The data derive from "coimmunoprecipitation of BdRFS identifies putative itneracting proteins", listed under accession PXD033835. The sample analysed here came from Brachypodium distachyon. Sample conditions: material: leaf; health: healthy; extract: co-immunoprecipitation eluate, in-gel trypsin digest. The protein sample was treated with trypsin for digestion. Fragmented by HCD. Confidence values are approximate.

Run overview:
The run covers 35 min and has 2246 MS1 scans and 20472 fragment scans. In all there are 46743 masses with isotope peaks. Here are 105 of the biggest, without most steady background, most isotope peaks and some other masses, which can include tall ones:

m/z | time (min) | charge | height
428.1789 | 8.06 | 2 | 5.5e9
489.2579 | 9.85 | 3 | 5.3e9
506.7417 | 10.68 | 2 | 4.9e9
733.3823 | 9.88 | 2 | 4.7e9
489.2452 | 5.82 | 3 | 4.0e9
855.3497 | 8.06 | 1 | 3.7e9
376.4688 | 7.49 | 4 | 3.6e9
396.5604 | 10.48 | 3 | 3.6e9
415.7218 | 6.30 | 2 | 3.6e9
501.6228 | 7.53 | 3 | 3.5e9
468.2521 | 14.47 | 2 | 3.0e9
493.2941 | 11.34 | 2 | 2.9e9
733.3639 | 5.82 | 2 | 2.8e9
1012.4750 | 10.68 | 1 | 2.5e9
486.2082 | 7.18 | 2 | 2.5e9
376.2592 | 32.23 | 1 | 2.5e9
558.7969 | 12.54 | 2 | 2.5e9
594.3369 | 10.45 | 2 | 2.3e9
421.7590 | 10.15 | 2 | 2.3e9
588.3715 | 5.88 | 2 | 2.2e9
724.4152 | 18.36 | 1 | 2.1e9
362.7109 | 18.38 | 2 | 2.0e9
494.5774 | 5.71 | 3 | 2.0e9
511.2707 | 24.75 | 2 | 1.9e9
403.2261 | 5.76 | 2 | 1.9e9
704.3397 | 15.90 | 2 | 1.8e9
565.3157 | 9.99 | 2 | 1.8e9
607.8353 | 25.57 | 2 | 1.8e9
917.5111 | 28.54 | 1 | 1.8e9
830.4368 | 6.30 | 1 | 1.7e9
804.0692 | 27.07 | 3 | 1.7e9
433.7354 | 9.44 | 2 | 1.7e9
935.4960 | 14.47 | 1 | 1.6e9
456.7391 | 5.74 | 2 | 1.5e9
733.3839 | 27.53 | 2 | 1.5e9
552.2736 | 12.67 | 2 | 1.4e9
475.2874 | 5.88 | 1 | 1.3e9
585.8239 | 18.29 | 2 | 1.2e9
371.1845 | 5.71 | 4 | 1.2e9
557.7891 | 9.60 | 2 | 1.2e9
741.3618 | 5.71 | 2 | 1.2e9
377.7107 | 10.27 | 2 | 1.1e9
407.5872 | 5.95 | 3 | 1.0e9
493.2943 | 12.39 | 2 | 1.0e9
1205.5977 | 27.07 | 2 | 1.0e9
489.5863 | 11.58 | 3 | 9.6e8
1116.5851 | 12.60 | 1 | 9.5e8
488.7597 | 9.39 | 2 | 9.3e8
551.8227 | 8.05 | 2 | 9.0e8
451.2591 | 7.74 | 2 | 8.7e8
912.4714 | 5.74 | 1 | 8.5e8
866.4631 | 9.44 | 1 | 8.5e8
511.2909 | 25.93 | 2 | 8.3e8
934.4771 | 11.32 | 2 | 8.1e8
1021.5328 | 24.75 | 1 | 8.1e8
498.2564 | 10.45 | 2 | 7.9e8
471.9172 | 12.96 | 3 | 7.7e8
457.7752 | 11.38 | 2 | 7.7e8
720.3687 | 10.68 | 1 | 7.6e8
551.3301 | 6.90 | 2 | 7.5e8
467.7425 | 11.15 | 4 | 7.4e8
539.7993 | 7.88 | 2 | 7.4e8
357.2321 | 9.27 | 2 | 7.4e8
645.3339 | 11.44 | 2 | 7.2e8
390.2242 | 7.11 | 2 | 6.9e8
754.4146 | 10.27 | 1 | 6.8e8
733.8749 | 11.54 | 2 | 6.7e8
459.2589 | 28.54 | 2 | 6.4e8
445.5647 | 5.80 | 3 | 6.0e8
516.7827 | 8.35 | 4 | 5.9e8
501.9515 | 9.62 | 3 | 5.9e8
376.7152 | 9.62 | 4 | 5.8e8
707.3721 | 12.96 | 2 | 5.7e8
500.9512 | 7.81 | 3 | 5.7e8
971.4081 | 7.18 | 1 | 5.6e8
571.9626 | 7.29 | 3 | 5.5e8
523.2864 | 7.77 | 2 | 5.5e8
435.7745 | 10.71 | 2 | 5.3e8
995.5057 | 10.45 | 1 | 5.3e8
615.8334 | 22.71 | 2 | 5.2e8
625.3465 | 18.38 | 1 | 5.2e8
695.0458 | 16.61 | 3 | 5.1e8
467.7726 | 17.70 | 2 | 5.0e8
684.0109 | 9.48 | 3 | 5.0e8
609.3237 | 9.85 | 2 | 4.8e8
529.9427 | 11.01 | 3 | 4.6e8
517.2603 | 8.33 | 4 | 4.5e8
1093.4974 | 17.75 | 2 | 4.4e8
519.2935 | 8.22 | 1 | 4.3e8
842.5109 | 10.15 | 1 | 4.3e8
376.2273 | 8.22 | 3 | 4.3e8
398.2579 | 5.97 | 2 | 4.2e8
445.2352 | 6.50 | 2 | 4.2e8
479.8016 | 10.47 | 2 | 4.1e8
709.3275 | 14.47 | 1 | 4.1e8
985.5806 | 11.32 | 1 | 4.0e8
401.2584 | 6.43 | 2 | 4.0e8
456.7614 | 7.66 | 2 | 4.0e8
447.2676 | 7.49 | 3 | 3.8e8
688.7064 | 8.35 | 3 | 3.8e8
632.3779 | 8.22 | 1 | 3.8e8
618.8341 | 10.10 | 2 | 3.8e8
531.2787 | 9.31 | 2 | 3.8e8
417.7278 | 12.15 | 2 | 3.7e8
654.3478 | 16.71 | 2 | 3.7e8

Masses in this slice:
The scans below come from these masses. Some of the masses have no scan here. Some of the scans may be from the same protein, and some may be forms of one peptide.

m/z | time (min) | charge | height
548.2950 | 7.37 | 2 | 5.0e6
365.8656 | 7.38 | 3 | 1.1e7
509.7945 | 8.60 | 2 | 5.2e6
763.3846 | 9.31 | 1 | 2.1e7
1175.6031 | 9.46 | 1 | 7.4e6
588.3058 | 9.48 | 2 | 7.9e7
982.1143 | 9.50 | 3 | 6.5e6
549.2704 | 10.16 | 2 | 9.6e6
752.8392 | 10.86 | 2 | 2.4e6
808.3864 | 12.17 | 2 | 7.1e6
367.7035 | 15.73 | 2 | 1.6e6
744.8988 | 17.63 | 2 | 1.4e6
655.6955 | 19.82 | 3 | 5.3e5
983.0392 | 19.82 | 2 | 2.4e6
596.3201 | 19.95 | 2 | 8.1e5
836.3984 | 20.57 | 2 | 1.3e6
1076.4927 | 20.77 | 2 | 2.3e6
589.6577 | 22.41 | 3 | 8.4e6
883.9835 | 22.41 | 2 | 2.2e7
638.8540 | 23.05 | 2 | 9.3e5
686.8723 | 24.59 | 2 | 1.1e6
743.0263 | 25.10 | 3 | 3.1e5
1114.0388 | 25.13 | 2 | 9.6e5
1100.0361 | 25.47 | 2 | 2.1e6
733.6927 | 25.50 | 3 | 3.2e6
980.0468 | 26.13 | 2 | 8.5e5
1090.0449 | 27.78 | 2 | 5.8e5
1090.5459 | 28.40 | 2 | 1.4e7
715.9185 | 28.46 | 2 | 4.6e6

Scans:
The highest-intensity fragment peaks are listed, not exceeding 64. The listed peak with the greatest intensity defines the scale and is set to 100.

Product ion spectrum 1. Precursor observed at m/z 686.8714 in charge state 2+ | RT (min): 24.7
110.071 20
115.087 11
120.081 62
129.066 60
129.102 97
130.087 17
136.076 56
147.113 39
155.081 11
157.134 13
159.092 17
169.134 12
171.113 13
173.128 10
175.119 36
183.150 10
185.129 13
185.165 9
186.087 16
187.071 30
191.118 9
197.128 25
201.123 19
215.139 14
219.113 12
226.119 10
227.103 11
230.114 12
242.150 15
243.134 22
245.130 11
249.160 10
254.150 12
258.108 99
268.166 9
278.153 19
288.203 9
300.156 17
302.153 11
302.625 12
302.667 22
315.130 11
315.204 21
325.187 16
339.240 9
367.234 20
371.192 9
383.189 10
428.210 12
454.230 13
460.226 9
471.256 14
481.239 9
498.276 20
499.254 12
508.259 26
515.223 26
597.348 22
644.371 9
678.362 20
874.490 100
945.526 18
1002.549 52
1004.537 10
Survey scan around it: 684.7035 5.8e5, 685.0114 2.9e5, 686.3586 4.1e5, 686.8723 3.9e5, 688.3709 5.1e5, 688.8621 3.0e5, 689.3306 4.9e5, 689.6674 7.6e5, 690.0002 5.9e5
Interpreted peaks:
ion	m/z
y(1)	147.113
y(2)	278.153
y(4)	508.259
y(6)	678.362
y(8)	874.490
y(9)	945.526
y(10)	1002.549
b(2)	129.066
b(3)	258.108
b(4)	371.192
b(5)	428.210
b(6)	499.254
y(1)-18	129.102
y(1)-17	130.087
b(6)-18	481.239
a(3)	230.114
a(6)	471.256
internal GAP	226.119
internal LGA	242.150
internal PVG	254.150
internal APV	268.166
internal GEL	300.156
internal GIM	302.153
internal GAPV	325.187
internal PVGI	367.234
internal PVGIM	498.276
Likeliest peptide: AGELGAPVGIMVMK
Estimated probability: 99%

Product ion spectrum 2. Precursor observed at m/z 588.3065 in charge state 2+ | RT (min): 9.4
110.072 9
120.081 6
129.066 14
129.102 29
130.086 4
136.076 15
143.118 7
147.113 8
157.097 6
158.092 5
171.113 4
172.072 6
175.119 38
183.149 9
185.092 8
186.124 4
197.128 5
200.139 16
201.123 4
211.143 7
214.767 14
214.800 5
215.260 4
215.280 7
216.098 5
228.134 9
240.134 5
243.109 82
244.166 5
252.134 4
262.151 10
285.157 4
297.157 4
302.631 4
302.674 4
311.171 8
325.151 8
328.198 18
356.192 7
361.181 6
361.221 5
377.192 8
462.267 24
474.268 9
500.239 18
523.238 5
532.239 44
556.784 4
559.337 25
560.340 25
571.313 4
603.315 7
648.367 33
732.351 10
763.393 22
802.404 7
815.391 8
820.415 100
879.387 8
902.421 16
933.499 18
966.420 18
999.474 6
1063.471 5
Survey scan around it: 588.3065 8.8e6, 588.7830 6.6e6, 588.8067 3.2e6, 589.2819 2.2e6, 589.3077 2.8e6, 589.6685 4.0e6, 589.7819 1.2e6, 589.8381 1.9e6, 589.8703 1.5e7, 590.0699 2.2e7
Interpreted peaks:
ion	m/z
y(1)	175.119
y(2)	262.151
y(3)	361.221
y(4)	462.267
y(6)	648.367
y(7)	763.393
y(8)	820.415
y(9)	933.499
b(2)	129.066
b(3)	243.109
b(4)	356.192
b(9)	815.391
y(1)-17	158.092
y(8)-18	802.404
a(4)	328.198
internal LG-28	143.118
internal LG	171.113
internal GN	172.072
internal NL-28	200.139
internal VT	201.123
internal NL	228.134
internal GNL	285.157
Likeliest peptide: AGNLGDSVTVSR
Estimated probability: 99%
Probable co-eluting peptide: IPSM[Oxidation]EEIADR, 2+, precursor 588.78. Ions: b(2) 211.143, y(3) 361.181, y(4) 474.268, y(6) 732.351, y(7) 879.387, y(8) 966.420, y(9) 1063.471

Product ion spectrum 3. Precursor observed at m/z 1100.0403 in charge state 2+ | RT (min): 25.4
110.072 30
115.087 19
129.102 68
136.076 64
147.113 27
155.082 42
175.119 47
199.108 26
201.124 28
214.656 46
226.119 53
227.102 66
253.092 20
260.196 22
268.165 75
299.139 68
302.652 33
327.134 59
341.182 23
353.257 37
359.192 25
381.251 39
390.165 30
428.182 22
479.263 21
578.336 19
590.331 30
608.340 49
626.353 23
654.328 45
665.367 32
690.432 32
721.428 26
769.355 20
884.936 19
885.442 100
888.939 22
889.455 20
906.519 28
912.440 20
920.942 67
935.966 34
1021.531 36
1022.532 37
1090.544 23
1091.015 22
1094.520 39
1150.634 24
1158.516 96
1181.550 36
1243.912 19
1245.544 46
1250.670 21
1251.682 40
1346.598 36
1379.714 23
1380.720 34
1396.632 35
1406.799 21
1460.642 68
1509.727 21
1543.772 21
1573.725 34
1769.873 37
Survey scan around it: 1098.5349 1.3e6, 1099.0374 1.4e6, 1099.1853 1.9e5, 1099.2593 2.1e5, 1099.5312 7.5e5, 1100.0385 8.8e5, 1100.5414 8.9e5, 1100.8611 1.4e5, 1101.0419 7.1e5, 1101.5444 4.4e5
Interpreted peaks:
ion	m/z
y(1)	147.113
y(2)	260.196
y(5)	654.328
y(6)	769.355
y(9)	1158.516
y(10)	1245.544
y(11)	1346.598
y(12)	1460.642
y(13)	1573.725
y(16)^2+	920.942
b(2)	201.124
b(4)	359.192
b(7)	626.353
y(1)-18	129.102
y(5)-64	590.331
y(9)-64	1094.520
y(10)-64	1181.550
y(12)-64	1396.632
y(13)-64	1509.727
y(16)-64^2+	888.939
y(16)-17^2+	912.440
b(4)-18	341.182
b(7)-18	608.340
b(8)-18	721.428
internal PGL	268.165
internal PGLI	381.251
internal PYE	390.165
imm(Y)	136.076
Likeliest peptide: LSGTPGLINTSPYEDGW[Trp->Kynurenin]M[Oxidation]IK
Estimated probability: 90%

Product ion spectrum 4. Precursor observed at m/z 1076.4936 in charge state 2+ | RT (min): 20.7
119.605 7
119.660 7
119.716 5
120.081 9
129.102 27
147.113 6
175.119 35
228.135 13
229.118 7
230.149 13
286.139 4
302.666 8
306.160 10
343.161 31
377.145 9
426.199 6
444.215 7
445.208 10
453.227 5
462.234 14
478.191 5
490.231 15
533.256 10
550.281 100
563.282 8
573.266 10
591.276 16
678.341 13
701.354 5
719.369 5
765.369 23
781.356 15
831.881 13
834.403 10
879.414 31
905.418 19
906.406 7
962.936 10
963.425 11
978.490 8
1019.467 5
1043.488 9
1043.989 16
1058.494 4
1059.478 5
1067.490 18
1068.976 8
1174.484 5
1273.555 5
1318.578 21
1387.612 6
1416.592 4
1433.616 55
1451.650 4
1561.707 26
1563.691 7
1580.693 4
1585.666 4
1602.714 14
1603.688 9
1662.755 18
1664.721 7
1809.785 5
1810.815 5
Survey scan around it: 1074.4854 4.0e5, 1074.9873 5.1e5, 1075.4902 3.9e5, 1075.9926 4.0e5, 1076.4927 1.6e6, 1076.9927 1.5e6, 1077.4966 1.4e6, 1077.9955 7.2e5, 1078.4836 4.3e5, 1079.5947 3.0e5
Interpreted peaks: -
Likeliest peptide: unknown

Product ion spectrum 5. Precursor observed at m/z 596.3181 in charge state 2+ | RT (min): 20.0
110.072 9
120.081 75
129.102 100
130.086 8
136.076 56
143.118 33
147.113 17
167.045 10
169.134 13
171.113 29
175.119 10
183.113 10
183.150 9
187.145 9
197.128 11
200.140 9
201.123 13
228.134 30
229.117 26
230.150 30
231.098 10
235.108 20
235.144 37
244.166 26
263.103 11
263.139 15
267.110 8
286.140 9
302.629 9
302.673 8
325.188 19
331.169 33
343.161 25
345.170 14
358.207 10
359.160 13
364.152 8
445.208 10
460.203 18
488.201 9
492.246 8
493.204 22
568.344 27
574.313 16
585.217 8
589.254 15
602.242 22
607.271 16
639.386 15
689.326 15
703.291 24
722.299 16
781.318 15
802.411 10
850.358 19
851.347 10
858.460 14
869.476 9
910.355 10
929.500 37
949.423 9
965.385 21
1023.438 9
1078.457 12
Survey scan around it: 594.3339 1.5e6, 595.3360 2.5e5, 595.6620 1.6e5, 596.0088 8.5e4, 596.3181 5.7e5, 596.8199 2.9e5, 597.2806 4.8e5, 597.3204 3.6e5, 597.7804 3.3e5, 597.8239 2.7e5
Interpreted peaks:
ion	m/z
y(1)	175.119
y(5)	574.313
y(8)	858.460
y(9)	929.500
b(2)	263.139
a(2)	235.144
imm(Y)	136.076
Likeliest peptide: VYAGNLGWGVR
Estimated probability: 90%

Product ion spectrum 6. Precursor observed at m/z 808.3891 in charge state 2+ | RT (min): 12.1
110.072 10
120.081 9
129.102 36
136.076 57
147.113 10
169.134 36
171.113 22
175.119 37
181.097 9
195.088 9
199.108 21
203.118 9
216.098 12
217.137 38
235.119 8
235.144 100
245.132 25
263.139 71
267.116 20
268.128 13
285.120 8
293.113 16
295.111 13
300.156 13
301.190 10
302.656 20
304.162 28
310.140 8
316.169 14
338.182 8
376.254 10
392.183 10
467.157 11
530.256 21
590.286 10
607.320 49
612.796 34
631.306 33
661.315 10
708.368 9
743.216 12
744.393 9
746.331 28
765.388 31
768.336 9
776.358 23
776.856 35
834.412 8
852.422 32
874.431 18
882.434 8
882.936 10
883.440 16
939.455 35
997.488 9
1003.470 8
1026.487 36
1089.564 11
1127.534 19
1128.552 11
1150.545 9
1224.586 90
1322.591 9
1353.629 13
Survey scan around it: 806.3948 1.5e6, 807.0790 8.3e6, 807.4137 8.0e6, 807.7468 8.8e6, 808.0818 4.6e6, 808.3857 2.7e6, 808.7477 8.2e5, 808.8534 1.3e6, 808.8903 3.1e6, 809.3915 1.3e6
Interpreted peaks:
ion	m/z
y(1)	175.119
y(5)	607.320
y(6)	708.368
y(7)	765.388
y(8)	852.422
y(9)	939.455
y(10)	1026.487
y(11)	1127.534
y(12)	1224.586
y(12)^2+	612.796
y(13)	1353.629
b(2)	263.139
b(3)	392.183
b(5)	590.286
y(8)-18	834.412
b(2)-18	245.132
b(7)-18	746.331
a(2)	235.144
internal PT-28	171.113
internal PT-18	181.097
internal PT	199.108
internal YE	293.113
imm(F)	120.081
imm(Y)	136.076
Likeliest peptide: VYEPTSSSGTPSTFR
Estimated probability: 99%

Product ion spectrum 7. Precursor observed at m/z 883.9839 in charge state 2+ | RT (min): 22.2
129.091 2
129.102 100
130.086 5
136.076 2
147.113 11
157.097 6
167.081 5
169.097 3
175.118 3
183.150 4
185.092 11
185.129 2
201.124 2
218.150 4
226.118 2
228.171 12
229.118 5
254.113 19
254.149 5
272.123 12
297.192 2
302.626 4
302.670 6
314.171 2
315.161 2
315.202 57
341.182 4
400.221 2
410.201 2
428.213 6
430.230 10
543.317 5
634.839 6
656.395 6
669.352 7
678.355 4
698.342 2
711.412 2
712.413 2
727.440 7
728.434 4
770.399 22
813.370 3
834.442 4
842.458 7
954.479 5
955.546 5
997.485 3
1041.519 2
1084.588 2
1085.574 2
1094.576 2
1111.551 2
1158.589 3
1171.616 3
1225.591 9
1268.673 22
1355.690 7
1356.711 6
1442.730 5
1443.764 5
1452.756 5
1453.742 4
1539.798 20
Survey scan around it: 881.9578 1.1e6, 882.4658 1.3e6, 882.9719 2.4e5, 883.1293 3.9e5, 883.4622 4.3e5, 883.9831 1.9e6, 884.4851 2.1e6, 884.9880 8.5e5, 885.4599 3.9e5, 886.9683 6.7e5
Interpreted peaks:
ion	m/z
y(1)	147.113
y(2)	218.150
y(3)	315.202
y(4)	430.230
y(5)	543.317
y(6)	656.395
y(7)	727.440
y(8)	842.458
y(9)	955.546
y(10)	1084.588
y(11)	1171.616
y(12)	1268.673
y(12)^2+	634.839
y(13)	1355.690
y(13)^2+	678.355
y(14)	1442.730
y(15)	1539.798
y(15)^2+	770.399
y(16)^2+	834.442
b(2)	228.171
b(11)	1111.551
b(14)	1452.756
y(1)-18	129.102
y(1)-17	130.086
y(2)-17	201.124
y(3)-18	297.192
y(13)-18^2+	669.352
internal PS-28	157.097
internal PS-18	167.081
internal PA	169.097
internal PS	185.092
internal AL	185.129
internal LD	229.118
internal PSS-18	254.113
internal PSS	272.123
internal KPSS	400.221
Likeliest peptide: VKPSSPSELDALLDPAK
Estimated probability: 99%

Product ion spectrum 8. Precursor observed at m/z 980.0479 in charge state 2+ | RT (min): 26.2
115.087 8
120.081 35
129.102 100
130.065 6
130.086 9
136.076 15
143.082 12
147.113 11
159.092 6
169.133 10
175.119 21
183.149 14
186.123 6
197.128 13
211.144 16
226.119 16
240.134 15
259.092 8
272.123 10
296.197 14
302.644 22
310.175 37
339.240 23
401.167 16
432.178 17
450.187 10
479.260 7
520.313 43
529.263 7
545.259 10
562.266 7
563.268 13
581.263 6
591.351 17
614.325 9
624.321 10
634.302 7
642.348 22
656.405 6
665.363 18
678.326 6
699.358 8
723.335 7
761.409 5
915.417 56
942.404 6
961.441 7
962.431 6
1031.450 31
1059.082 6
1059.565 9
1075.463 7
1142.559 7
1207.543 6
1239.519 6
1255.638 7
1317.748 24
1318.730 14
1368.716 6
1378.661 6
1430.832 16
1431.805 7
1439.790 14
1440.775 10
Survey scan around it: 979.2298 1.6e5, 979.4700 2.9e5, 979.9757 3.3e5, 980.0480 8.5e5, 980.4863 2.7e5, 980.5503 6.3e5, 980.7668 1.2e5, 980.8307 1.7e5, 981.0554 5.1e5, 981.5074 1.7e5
Interpreted peaks:
ion	m/z
y(2)	310.175
y(4)	520.313
y(5)	591.351
y(12)	1317.748
y(13)	1430.832
b(2)	143.082
b(3)	272.123
b(4)	401.167
b(5)	529.263
b(6)	642.348
b(7)	699.358
b(11)	1142.559
b(12)	1255.638
b(13)	1368.716
b(14)	1439.790
b(11)-17^2+	563.268
a(2)	115.087
internal PIK	339.240
imm(Y)	136.076
Likeliest peptide: AAEEKLGSQLDILAPIKY
Estimated probability: 99%

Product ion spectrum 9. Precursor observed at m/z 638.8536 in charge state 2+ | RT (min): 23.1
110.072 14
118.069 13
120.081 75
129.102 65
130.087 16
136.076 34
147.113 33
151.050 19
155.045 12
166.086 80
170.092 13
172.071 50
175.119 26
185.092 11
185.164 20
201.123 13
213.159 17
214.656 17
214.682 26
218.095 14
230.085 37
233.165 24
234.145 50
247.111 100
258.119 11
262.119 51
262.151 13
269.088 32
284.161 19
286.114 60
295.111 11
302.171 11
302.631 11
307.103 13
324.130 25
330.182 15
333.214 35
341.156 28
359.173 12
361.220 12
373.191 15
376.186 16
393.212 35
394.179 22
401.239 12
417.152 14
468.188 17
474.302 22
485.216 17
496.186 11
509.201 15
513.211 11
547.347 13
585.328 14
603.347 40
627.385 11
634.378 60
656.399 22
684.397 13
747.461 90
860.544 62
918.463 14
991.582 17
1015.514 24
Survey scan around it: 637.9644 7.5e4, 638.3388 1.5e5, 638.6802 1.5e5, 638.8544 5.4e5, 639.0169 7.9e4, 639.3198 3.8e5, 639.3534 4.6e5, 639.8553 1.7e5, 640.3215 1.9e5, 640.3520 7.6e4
Interpreted peaks:
ion	m/z
y(1)	147.113
y(2)	234.145
y(3)	333.214
y(5)	547.347
y(6)	634.378
y(7)	747.461
y(8)	860.544
y(9)	991.582
b(2)	172.071
b(3)	286.114
b(4)	417.152
y(1)-18	129.102
y(1)-17	130.087
b(2)-17	155.045
b(3)-17	269.088
b(5)-17	513.211
a(3)	258.119
internal LST-18	284.161
internal LST	302.171
internal NML	359.173
internal STIV	401.239
Likeliest peptide: GNNMLLSTIVSK
Estimated probability: 99%

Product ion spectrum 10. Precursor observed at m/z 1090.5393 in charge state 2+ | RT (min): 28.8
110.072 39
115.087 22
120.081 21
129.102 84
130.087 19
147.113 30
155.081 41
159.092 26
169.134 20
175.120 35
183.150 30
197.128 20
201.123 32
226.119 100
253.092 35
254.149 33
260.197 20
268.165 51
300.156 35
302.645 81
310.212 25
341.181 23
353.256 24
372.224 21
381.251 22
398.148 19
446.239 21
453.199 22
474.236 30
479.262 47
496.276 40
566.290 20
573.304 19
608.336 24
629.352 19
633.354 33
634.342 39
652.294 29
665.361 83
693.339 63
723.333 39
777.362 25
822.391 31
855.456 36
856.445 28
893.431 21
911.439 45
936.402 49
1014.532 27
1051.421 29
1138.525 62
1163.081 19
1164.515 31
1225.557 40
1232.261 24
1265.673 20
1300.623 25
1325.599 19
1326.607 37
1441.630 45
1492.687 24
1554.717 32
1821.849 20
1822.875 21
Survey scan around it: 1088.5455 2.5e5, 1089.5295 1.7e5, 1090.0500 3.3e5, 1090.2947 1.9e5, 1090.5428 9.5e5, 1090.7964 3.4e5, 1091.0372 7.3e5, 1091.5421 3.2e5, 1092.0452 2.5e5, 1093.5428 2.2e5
Relative to scan 3, the neutral mass is about 19.00 Da lighter. Recurring here: that scan's b(2), y(1) and y(2). Shifted by that mass, divided by the ion's charge: scan 3's y(12) to 1441.630, y(13) to 1554.717, y(16)^2+ to 911.439.
Interpreted peaks:
ion	m/z
y(1)	147.113
y(2)	260.197
y(5)	634.342
y(9)	1138.525
y(10)	1225.557
y(11)	1326.607
y(12)	1441.630
y(13)	1554.717
y(16)^2+	911.439
b(2)	201.123
y(1)-18	129.102
y(1)-17	130.087
b(4)-18	341.181
b(7)-18	608.336
internal PGL	268.165
internal PGLI	381.251
internal PGLIN[Deamidated]	496.276
imm(W)	159.092
Likeliest peptide: LSGTPGLIN[Deamidated]TSPYEDGWMIK
Estimated probability: 99%

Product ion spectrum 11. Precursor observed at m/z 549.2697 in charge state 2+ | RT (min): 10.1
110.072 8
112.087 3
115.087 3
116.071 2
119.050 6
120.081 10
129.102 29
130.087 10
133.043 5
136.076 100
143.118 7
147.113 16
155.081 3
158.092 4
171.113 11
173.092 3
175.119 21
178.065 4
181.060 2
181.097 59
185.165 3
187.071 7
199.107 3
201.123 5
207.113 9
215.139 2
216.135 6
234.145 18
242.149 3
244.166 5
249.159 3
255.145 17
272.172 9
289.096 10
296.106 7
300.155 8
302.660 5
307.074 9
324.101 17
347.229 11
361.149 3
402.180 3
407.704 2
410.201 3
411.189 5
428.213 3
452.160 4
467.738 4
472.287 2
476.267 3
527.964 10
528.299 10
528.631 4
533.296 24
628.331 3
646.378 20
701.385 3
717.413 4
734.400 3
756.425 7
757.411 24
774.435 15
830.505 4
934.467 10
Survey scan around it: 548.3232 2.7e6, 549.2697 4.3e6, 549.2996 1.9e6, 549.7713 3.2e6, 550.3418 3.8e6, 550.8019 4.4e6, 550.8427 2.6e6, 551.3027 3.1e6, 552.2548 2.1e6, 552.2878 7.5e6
Interpreted peaks:
ion	m/z
y(1)	147.113
y(2)	234.145
y(3)	347.229
y(4)	476.267
y(5)	533.296
y(6)	646.378
y(7)	774.435
y(8)	934.467
y(8)^2+	467.738
b(2)	324.101
b(3)	452.160
y(1)-18	129.102
y(1)-17	130.087
y(2)-18	216.135
y(7)-18	756.425
y(7)-17	757.411
a(2)	296.106
internal LG-28	143.118
internal LG	171.113
internal GE	187.071
internal LS	201.123
internal QL	242.149
internal C[Carbamidomethyl]Q	289.096
internal LGE	300.155
internal C[Carbamidomethyl]QL	402.180
internal QLGE	428.213
imm(C(cam))	133.043
imm(Y)	136.076
Likeliest peptide: YC[Carbamidomethyl]QLGELSK
Estimated probability: 99%

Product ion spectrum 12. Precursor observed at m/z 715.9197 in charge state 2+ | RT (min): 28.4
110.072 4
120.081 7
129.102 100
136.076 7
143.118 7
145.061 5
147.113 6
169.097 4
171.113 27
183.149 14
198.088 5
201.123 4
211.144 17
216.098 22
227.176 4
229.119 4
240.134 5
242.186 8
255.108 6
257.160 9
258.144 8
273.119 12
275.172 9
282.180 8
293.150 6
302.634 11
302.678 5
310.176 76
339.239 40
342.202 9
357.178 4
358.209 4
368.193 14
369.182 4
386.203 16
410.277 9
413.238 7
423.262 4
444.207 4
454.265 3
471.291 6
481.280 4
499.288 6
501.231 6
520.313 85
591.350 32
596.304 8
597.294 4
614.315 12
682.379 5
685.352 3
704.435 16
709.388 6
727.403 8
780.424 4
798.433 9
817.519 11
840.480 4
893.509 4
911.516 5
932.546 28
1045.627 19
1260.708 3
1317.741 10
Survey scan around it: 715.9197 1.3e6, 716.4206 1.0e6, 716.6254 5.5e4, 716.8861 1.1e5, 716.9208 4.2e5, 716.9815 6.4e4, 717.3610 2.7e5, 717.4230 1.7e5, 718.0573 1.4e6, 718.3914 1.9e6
Compared with scan 8, the neutral mass is about 528.26 Da lighter. Recurring here: that scan's y(2), y(4), y(5) and y(12). Moved by the same mass: that scan's b(11) to 614.315 (b(6) here), b(14) to 911.516 (b(9) here).
Interpreted peaks:
ion	m/z
y(2)	310.176
y(3)	423.262
y(4)	520.313
y(5)	591.350
y(6)	704.435
y(7)	817.519
y(8)	932.546
y(9)	1045.627
y(12)	1317.741
b(2)	171.113
b(3)	258.144
b(4)	386.203
b(5)	499.288
b(6)	614.315
b(7)	727.403
b(8)	840.480
b(9)	911.516
y(2)-17	293.150
b(3)-18	240.134
b(4)-18	368.193
b(5)-18	481.280
b(6)-18	596.304
b(6)-17	597.294
b(7)-18	709.388
b(9)-18	893.509
a(2)	143.118
a(4)	358.209
a(5)	471.291
internal GS	145.061
internal AP	169.097
internal PI-28	183.149
internal SQ-18	198.088
internal LD-28	201.123
internal PI	211.144
internal SQ	216.098
internal IL	227.176
internal LD	229.119
internal IK	242.186
internal GSQ-18	255.108
internal GSQ	273.119
internal LAP	282.180
internal PIK	339.239
internal LDI	342.202
internal QLD	357.178
internal APIK	410.277
internal DILA	413.238
internal SQLD	444.207
imm(Y)	136.076
Likeliest peptide: LGSQLDILAPIKY
Estimated probability: 99%

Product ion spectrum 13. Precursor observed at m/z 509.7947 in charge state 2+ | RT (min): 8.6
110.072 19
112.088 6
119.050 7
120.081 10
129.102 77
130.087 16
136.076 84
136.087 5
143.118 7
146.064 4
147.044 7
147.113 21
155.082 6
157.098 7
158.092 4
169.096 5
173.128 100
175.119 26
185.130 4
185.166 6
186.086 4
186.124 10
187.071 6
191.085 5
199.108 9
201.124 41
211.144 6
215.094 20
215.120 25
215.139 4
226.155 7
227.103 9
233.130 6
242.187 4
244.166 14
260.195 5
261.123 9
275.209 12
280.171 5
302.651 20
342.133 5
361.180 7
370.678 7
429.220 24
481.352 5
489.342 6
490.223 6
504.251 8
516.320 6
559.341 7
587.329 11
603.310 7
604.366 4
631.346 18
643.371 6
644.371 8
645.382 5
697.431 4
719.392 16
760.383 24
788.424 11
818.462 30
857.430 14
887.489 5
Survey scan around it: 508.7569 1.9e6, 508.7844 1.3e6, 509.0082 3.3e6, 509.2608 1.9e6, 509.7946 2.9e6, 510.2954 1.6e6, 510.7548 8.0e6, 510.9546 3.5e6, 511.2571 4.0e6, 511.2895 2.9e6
Interpreted peaks:
ion	m/z
y(1)	147.113
y(2)	275.209
y(4)	489.342
y(5)	604.366
y(6)	719.392
y(7)	818.462
b(2)	201.124
y(1)-18	129.102
y(1)-17	130.087
a(2)	173.128
Likeliest peptide: SLVDDTLKK
Estimated probability: 95%

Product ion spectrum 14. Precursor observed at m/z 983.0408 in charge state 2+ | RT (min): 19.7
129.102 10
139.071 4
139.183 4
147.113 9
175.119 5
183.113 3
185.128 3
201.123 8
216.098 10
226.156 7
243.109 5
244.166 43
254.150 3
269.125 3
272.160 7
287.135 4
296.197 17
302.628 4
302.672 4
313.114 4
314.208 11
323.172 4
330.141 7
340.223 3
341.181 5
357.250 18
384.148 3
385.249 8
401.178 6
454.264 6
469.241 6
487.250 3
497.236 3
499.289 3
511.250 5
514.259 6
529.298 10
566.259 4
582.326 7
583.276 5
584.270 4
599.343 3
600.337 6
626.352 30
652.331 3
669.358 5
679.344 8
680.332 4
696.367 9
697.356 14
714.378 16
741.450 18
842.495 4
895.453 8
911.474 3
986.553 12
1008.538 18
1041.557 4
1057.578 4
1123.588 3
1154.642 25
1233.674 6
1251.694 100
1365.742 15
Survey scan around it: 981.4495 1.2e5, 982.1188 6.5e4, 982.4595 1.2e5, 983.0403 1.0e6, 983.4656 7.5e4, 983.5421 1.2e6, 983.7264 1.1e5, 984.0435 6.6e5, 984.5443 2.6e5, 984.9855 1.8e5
Interpreted peaks:
ion	m/z
y(1)	147.113
y(2)	244.166
y(3)	357.250
y(7)	741.450
y(8)	842.495
y(10)	986.553
y(11)^2+	529.298
y(12)	1154.642
y(13)	1251.694
y(13)^2+	626.352
y(14)	1365.742
b(2)	201.123
b(3)	314.208
b(4)	385.249
b(6)	600.337
b(7)	714.378
y(1)-18	129.102
y(2)-18	226.156
y(3)-17	340.223
y(13)-18	1233.674
b(2)-18	183.113
b(3)-18	296.197
b(5)-18	454.264
b(6)-18	582.326
b(7)-18	696.367
b(7)-17	697.356
internal LA	185.128
internal SQ	216.098
internal QN	243.109
internal SLA-18	254.150
internal ASQ-18	269.125
internal SLA	272.160
internal ASQ	287.135
internal PPAG	323.172
internal SQN	330.141
internal ASQN	401.178
internal PPAGST	511.250
Likeliest peptide: LSLASQNPPAGSTPSTVLPK
Estimated probability: 99%

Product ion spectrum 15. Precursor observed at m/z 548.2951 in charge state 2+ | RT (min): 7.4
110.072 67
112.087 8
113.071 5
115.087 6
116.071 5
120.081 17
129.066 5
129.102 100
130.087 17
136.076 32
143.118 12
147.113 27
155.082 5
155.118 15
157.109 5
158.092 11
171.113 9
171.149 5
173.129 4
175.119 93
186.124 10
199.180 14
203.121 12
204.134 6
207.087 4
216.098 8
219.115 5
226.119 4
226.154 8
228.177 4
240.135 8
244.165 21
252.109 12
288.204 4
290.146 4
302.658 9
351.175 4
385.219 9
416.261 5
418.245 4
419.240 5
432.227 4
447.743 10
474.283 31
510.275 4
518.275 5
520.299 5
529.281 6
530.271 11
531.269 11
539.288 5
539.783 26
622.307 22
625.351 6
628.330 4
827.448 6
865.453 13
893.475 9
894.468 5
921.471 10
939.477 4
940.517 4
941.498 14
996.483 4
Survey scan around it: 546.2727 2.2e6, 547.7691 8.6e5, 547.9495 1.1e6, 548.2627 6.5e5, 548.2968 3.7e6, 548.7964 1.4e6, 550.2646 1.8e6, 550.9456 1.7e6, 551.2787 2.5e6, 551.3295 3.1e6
Interpreted peaks:
ion	m/z
y(1)	175.119
y(2)	288.204
y(3)	474.283
b(2)	252.109
b(3)	351.175
b(5)	622.307
b(7)	921.471
y(1)-18	157.109
y(1)-17	158.092
y(6)-17	827.448
y(7)-18	940.517
y(7)-17	941.498
a(7)	893.475
p-18^2+	539.288
p-17^2+	539.783
imm(H)	110.072
imm(R-17)	112.087
Likeliest peptide: HNVRDWLR
Estimated probability: 99%

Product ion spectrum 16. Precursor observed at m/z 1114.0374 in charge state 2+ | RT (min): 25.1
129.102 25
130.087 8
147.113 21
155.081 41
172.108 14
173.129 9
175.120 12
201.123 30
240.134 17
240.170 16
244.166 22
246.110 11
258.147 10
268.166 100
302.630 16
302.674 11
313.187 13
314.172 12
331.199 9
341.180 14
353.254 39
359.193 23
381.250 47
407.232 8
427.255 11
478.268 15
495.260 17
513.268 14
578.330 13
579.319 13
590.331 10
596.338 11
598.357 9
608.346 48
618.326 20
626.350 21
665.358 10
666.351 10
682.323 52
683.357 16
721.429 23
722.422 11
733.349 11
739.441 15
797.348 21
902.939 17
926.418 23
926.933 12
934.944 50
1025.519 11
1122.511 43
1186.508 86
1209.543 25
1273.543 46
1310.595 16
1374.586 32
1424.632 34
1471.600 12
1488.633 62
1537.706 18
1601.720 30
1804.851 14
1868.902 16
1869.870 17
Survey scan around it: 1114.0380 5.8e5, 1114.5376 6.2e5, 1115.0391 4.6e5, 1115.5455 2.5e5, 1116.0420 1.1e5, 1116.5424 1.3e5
Against scan 3, the neutral mass is about 27.99 Da heavier. Shared peaks include scan 3's b(2), b(4), b(7) and y(1). Moved by the same mass: scan 3's y(5) to 682.323, y(6) to 797.348, y(9) to 1186.508, y(10) to 1273.543, y(11) to 1374.586.
Interpreted peaks:
ion	m/z
y(1)	147.113
y(3)	407.232
y(5)	682.323
y(6)	797.348
y(9)	1186.508
y(10)	1273.543
y(11)	1374.586
y(12)	1488.633
y(13)	1601.720
y(16)^2+	934.944
b(2)	201.123
b(3)	258.147
b(4)	359.193
b(6)	513.268
b(7)	626.350
b(8)	739.441
y(1)-18	129.102
y(1)-17	130.087
y(5)-64	618.326
y(6)-64	733.349
y(9)-64	1122.511
y(10)-64	1209.543
y(11)-64	1310.595
y(12)-64	1424.632
y(12)-17	1471.600
y(16)-64^2+	902.939
y(16)-17^2+	926.418
b(3)-18	240.134
b(4)-18	341.180
b(6)-18	495.260
b(7)-18	608.346
b(8)-18	721.429
a(2)	173.129
a(4)	331.199
a(7)	598.357
internal PG	155.081
internal SGT	246.110
internal PGL	268.166
internal PGLI	381.250
internal PGLINT	596.338
Likeliest peptide: LSGTPGLINTSPYEDGW[Dioxidation]M[Oxidation]IK
Estimated probability: 90%

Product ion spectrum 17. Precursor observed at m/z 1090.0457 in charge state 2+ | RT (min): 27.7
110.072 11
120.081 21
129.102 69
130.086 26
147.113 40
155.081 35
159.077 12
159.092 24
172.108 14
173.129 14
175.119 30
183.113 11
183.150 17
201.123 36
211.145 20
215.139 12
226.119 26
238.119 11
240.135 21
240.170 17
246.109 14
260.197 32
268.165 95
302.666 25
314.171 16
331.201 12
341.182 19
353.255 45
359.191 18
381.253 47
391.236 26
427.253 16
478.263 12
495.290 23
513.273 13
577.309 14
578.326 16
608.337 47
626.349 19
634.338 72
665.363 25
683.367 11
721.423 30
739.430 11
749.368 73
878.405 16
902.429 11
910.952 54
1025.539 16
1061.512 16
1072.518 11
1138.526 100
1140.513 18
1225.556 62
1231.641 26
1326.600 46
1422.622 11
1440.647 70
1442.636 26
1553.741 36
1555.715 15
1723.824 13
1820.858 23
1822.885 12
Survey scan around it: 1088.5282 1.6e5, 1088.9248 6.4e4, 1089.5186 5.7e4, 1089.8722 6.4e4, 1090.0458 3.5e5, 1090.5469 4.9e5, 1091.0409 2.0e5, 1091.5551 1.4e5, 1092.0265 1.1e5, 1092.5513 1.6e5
Relative to scan 10, this peptide measures about 0.99 Da lighter. The peaks in common include scan 10's b(2), y(1), y(2), y(5), y(9), y(10) and y(11). Moved by the same mass, divided by the ion's charge: that scan's y(12) to 1440.647, y(13) to 1553.741, y(16)^2+ to 910.952.
Interpreted peaks:
ion	m/z
y(1)	147.113
y(2)	260.197
y(3)	391.236
y(4)	577.309
y(5)	634.338
y(6)	749.368
y(7)	878.405
y(9)	1138.526
y(10)	1225.556
y(11)	1326.600
y(12)	1440.647
y(13)	1553.741
y(15)	1723.824
y(16)	1820.858
y(16)^2+	910.952
b(2)	201.123
b(4)	359.191
b(6)	513.273
b(7)	626.349
b(8)	739.430
y(1)-18	129.102
y(1)-17	130.086
y(12)-18	1422.622
y(16)-17^2+	902.429
b(2)-18	183.113
b(3)-18	240.135
b(4)-18	341.182
b(7)-18	608.337
b(8)-18	721.423
a(2)	173.129
internal PG	155.081
internal GT	159.077
internal SGT	246.109
internal PGL	268.165
internal PGLIN	495.290
imm(W)	159.092
Likeliest peptide: LSGTPGLINTSPYEDGWMIK
Estimated probability: 99%

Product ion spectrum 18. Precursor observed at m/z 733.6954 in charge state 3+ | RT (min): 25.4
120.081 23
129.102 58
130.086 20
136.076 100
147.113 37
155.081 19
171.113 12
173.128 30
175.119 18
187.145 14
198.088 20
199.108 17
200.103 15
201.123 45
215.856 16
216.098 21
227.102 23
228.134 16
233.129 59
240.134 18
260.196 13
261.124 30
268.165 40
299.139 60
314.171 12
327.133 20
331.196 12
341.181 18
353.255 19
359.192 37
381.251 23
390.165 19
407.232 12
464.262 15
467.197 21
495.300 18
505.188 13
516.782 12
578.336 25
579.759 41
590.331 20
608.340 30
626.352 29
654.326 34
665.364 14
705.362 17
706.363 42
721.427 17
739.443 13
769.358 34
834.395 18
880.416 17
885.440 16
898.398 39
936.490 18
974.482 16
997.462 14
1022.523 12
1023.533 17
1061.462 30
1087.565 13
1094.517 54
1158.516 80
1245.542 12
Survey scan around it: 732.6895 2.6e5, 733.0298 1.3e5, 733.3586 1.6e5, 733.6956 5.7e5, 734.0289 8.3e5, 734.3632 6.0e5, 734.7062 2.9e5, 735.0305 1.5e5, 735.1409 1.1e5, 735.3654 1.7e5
Same neutral mass as scan 3, at another charge and at about the same time. Shared peaks include that scan's b(4), b(7), y(1), y(2), y(5), y(6), y(9) and y(10).
Interpreted peaks:
ion	m/z
y(1)	147.113
y(2)	260.196
y(3)	407.232
y(5)	654.326
y(6)	769.358
y(7)	898.398
y(8)	1061.462
y(9)	1158.516
y(9)^2+	579.759
y(10)	1245.542
b(2)	201.123
b(4)	359.192
b(7)	626.352
b(8)	739.443
y(1)-18	129.102
y(1)-17	130.086
y(5)-64	590.331
y(6)-64	705.362
y(7)-64	834.395
y(8)-64	997.462
y(9)-64	1094.517
b(3)-18	240.134
b(4)-18	341.181
b(7)-18	608.340
b(8)-18	721.427
a(2)	173.128
a(4)	331.196
internal PG	155.081
internal GL	171.113
internal NT-18	198.088
internal TP	199.108
internal NT	216.098
internal IN	228.134
internal PY-28	233.129
internal PY	261.124
internal PGL	268.165
internal PGLI	381.251
internal PYE	390.165
imm(Y)	136.076
Likeliest peptide: LSGTPGLINTSPYEDGW[Trp->Kynurenin]M[Oxidation]IK
Estimated probability: 90%

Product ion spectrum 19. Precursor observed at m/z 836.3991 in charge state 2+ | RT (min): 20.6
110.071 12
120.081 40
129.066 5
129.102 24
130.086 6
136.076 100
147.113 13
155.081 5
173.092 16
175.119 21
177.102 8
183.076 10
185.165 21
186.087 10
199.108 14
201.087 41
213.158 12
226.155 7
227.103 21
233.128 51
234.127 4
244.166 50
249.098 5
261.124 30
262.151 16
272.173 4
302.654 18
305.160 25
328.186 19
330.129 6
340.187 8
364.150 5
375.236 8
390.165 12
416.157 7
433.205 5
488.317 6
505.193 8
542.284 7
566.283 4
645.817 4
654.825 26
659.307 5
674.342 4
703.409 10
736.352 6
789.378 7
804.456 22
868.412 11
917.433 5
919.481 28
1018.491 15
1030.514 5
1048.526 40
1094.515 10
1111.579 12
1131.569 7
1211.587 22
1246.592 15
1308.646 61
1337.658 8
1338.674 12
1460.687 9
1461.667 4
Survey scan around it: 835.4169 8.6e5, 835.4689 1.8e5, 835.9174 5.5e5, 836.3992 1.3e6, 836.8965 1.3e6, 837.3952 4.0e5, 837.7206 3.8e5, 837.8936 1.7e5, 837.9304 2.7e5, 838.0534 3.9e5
Interpreted peaks:
ion	m/z
y(1)	175.119
y(2)	262.151
y(3)	375.236
y(4)	488.317
y(6)	703.409
y(7)	804.456
y(8)	919.481
y(9)	1048.526
y(10)	1211.587
y(11)	1308.646
y(11)^2+	654.825
y(12)^2+	736.352
b(2)	201.087
b(3)	364.150
y(9)-18	1030.514
y(11)-18^2+	645.817
b(2)-18	183.076
a(2)	173.092
internal YP-28	233.128
internal YP	261.124
internal PYE	390.165
internal PYED	505.193
imm(Y)	136.076
Likeliest peptide: EAYPYEDTSQLLSR
Estimated probability: 99%

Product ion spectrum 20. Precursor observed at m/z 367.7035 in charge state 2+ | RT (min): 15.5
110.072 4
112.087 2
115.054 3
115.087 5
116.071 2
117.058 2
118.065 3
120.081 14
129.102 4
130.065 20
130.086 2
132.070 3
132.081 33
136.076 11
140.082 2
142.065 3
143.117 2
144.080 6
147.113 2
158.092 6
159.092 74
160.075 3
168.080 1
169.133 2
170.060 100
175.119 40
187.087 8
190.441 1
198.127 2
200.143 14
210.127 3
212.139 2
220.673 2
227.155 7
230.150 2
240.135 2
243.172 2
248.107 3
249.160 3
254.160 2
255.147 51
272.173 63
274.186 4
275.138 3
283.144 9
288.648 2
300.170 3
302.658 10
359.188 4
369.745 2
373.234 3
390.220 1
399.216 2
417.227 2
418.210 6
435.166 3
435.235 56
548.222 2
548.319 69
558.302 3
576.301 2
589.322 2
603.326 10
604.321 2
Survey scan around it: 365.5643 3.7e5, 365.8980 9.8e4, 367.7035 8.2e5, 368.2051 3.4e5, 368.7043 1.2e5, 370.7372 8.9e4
Interpreted peaks: -
Likeliest peptide: none found

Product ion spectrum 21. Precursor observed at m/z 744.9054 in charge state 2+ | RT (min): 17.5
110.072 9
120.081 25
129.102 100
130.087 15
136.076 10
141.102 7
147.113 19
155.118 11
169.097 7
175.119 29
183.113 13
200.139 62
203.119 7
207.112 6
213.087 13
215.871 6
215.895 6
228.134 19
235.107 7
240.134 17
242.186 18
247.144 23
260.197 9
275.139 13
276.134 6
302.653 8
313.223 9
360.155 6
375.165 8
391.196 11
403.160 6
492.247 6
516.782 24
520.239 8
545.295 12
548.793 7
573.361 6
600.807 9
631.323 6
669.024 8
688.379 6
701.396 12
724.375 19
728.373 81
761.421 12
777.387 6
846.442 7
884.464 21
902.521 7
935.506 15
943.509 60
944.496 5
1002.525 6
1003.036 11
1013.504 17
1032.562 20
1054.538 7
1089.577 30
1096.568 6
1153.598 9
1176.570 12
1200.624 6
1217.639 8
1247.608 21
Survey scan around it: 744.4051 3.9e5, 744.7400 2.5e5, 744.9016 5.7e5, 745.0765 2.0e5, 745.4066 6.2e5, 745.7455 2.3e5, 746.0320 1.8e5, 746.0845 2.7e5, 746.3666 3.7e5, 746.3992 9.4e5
Interpreted peaks:
ion	m/z
y(1)	175.119
y(5)	631.323
y(6)	728.373
y(8)	884.464
y(9)	1013.504
y(10)	1176.570
y(11)	1247.608
b(2)	242.186
b(3)	313.223
b(7)	761.421
internal PFD	360.155
internal KAYE	492.247
imm(F)	120.081
imm(Y)	136.076
Likeliest peptide: LKAYEGVPPPFDR
Estimated probability: 90%

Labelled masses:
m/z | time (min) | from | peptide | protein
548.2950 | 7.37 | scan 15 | HNVRDWLR | Uncharacterized protein (I1GR80)
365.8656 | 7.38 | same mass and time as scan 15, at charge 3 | HNVRDWLR | Uncharacterized protein (I1GR80)
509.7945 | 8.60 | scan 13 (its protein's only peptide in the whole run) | SLVDDTLKK | Probable voltage-gated potassium channel subunit beta (I1IDX6) (rests on one peptide)
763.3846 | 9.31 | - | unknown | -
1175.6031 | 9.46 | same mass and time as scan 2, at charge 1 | AGNLGDSVTVSR | Uncharacterized protein (I1GR80)
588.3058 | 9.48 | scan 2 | AGNLGDSVTVSR | Uncharacterized protein (I1GR80)
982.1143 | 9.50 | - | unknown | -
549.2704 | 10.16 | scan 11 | YC[Carbamidomethyl]QLGELSK | 60S ribosomal protein L13a (I1H4D4)
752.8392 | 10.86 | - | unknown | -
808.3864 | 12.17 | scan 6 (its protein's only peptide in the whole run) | VYEPTSSSGTPSTFR | Embryo-specific protein 3 (I1HCG8) (rests on one peptide)
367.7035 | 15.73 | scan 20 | unknown | -
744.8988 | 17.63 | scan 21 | LKAYEGVPPPFDR | 60S ribosomal protein L13a (I1H4D4)
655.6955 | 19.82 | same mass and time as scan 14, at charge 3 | LSLASQNPPAGSTPSTVLPK | RRM domain-containing protein (I1H3N2)
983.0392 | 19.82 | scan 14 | LSLASQNPPAGSTPSTVLPK | RRM domain-containing protein (I1H3N2)
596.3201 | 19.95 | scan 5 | VYAGNLGWGVR | RRM domain-containing protein (I1H3N2)
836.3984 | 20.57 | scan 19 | EAYPYEDTSQLLSR | Amidohydrolase-related domain-containing protein (I1IX63)
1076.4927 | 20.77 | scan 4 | unknown | -
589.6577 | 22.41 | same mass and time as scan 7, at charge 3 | VKPSSPSELDALLDPAK | Glycine cleavage system H protein (I1I5A3)
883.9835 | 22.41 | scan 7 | VKPSSPSELDALLDPAK | Glycine cleavage system H protein (I1I5A3)
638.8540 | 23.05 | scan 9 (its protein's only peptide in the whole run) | GNNMLLSTIVSK | FAS1 domain-containing protein (I1HGE9) (rests on one peptide)
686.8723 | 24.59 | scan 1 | AGELGAPVGIMVMK | Amidohydrolase-related domain-containing protein (I1IX63)
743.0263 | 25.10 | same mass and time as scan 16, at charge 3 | LSGTPGLINTSPYEDGW[Dioxidation]M[Oxidation]IK | Glycine cleavage system H protein (I1I5A3)
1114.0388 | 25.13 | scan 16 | LSGTPGLINTSPYEDGW[Dioxidation]M[Oxidation]IK | Glycine cleavage system H protein (I1I5A3)
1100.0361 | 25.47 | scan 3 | LSGTPGLINTSPYEDGW[Trp->Kynurenin]M[Oxidation]IK | Glycine cleavage system H protein (I1I5A3)
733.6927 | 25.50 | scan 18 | LSGTPGLINTSPYEDGW[Trp->Kynurenin]M[Oxidation]IK | Glycine cleavage system H protein (I1I5A3)
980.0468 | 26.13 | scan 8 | AAEEKLGSQLDILAPIKY | 60S ribosomal protein L13a (I1H4D4)
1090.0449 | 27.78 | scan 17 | LSGTPGLINTSPYEDGWMIK | Glycine cleavage system H protein (I1I5A3)
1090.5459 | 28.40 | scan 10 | LSGTPGLIN[Deamidated]TSPYEDGWMIK | Glycine cleavage system H protein (I1I5A3)
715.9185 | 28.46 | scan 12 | LGSQLDILAPIKY | 60S ribosomal protein L13a (I1H4D4)

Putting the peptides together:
- Scans 1 and 19: 2 peptides of Amidohydrolase-related domain-containing protein (LOC100842192, I1IX63). These scans cover residues 194-207 and 273-286 of its 351 residues.
- Scans 2 and 15: 2 peptides of Uncharacterized protein (LOC100833661, I1GR80). These scans cover residues 58-69 and 98-105 of its 132 residues.
- Scans 3, 7, 10, 16, 17 and 18: 2 peptides of Glycine cleavage system H protein (LOC100824105, I1I5A3). These scans cover residues 117-153 of its 164 residues.
- Scans 5 and 14: 2 peptides of RRM domain-containing protein (LOC100839550, I1H3N2). These scans cover residues 227-237 and 298-317 of its 354 residues.
- Scans 8, 11, 12 and 21: 4 peptides of 60S ribosomal protein L13a (LOC100846133, I1H4D4). These scans cover residues 107-119, 140-148 and 189-206 of its 206 residues.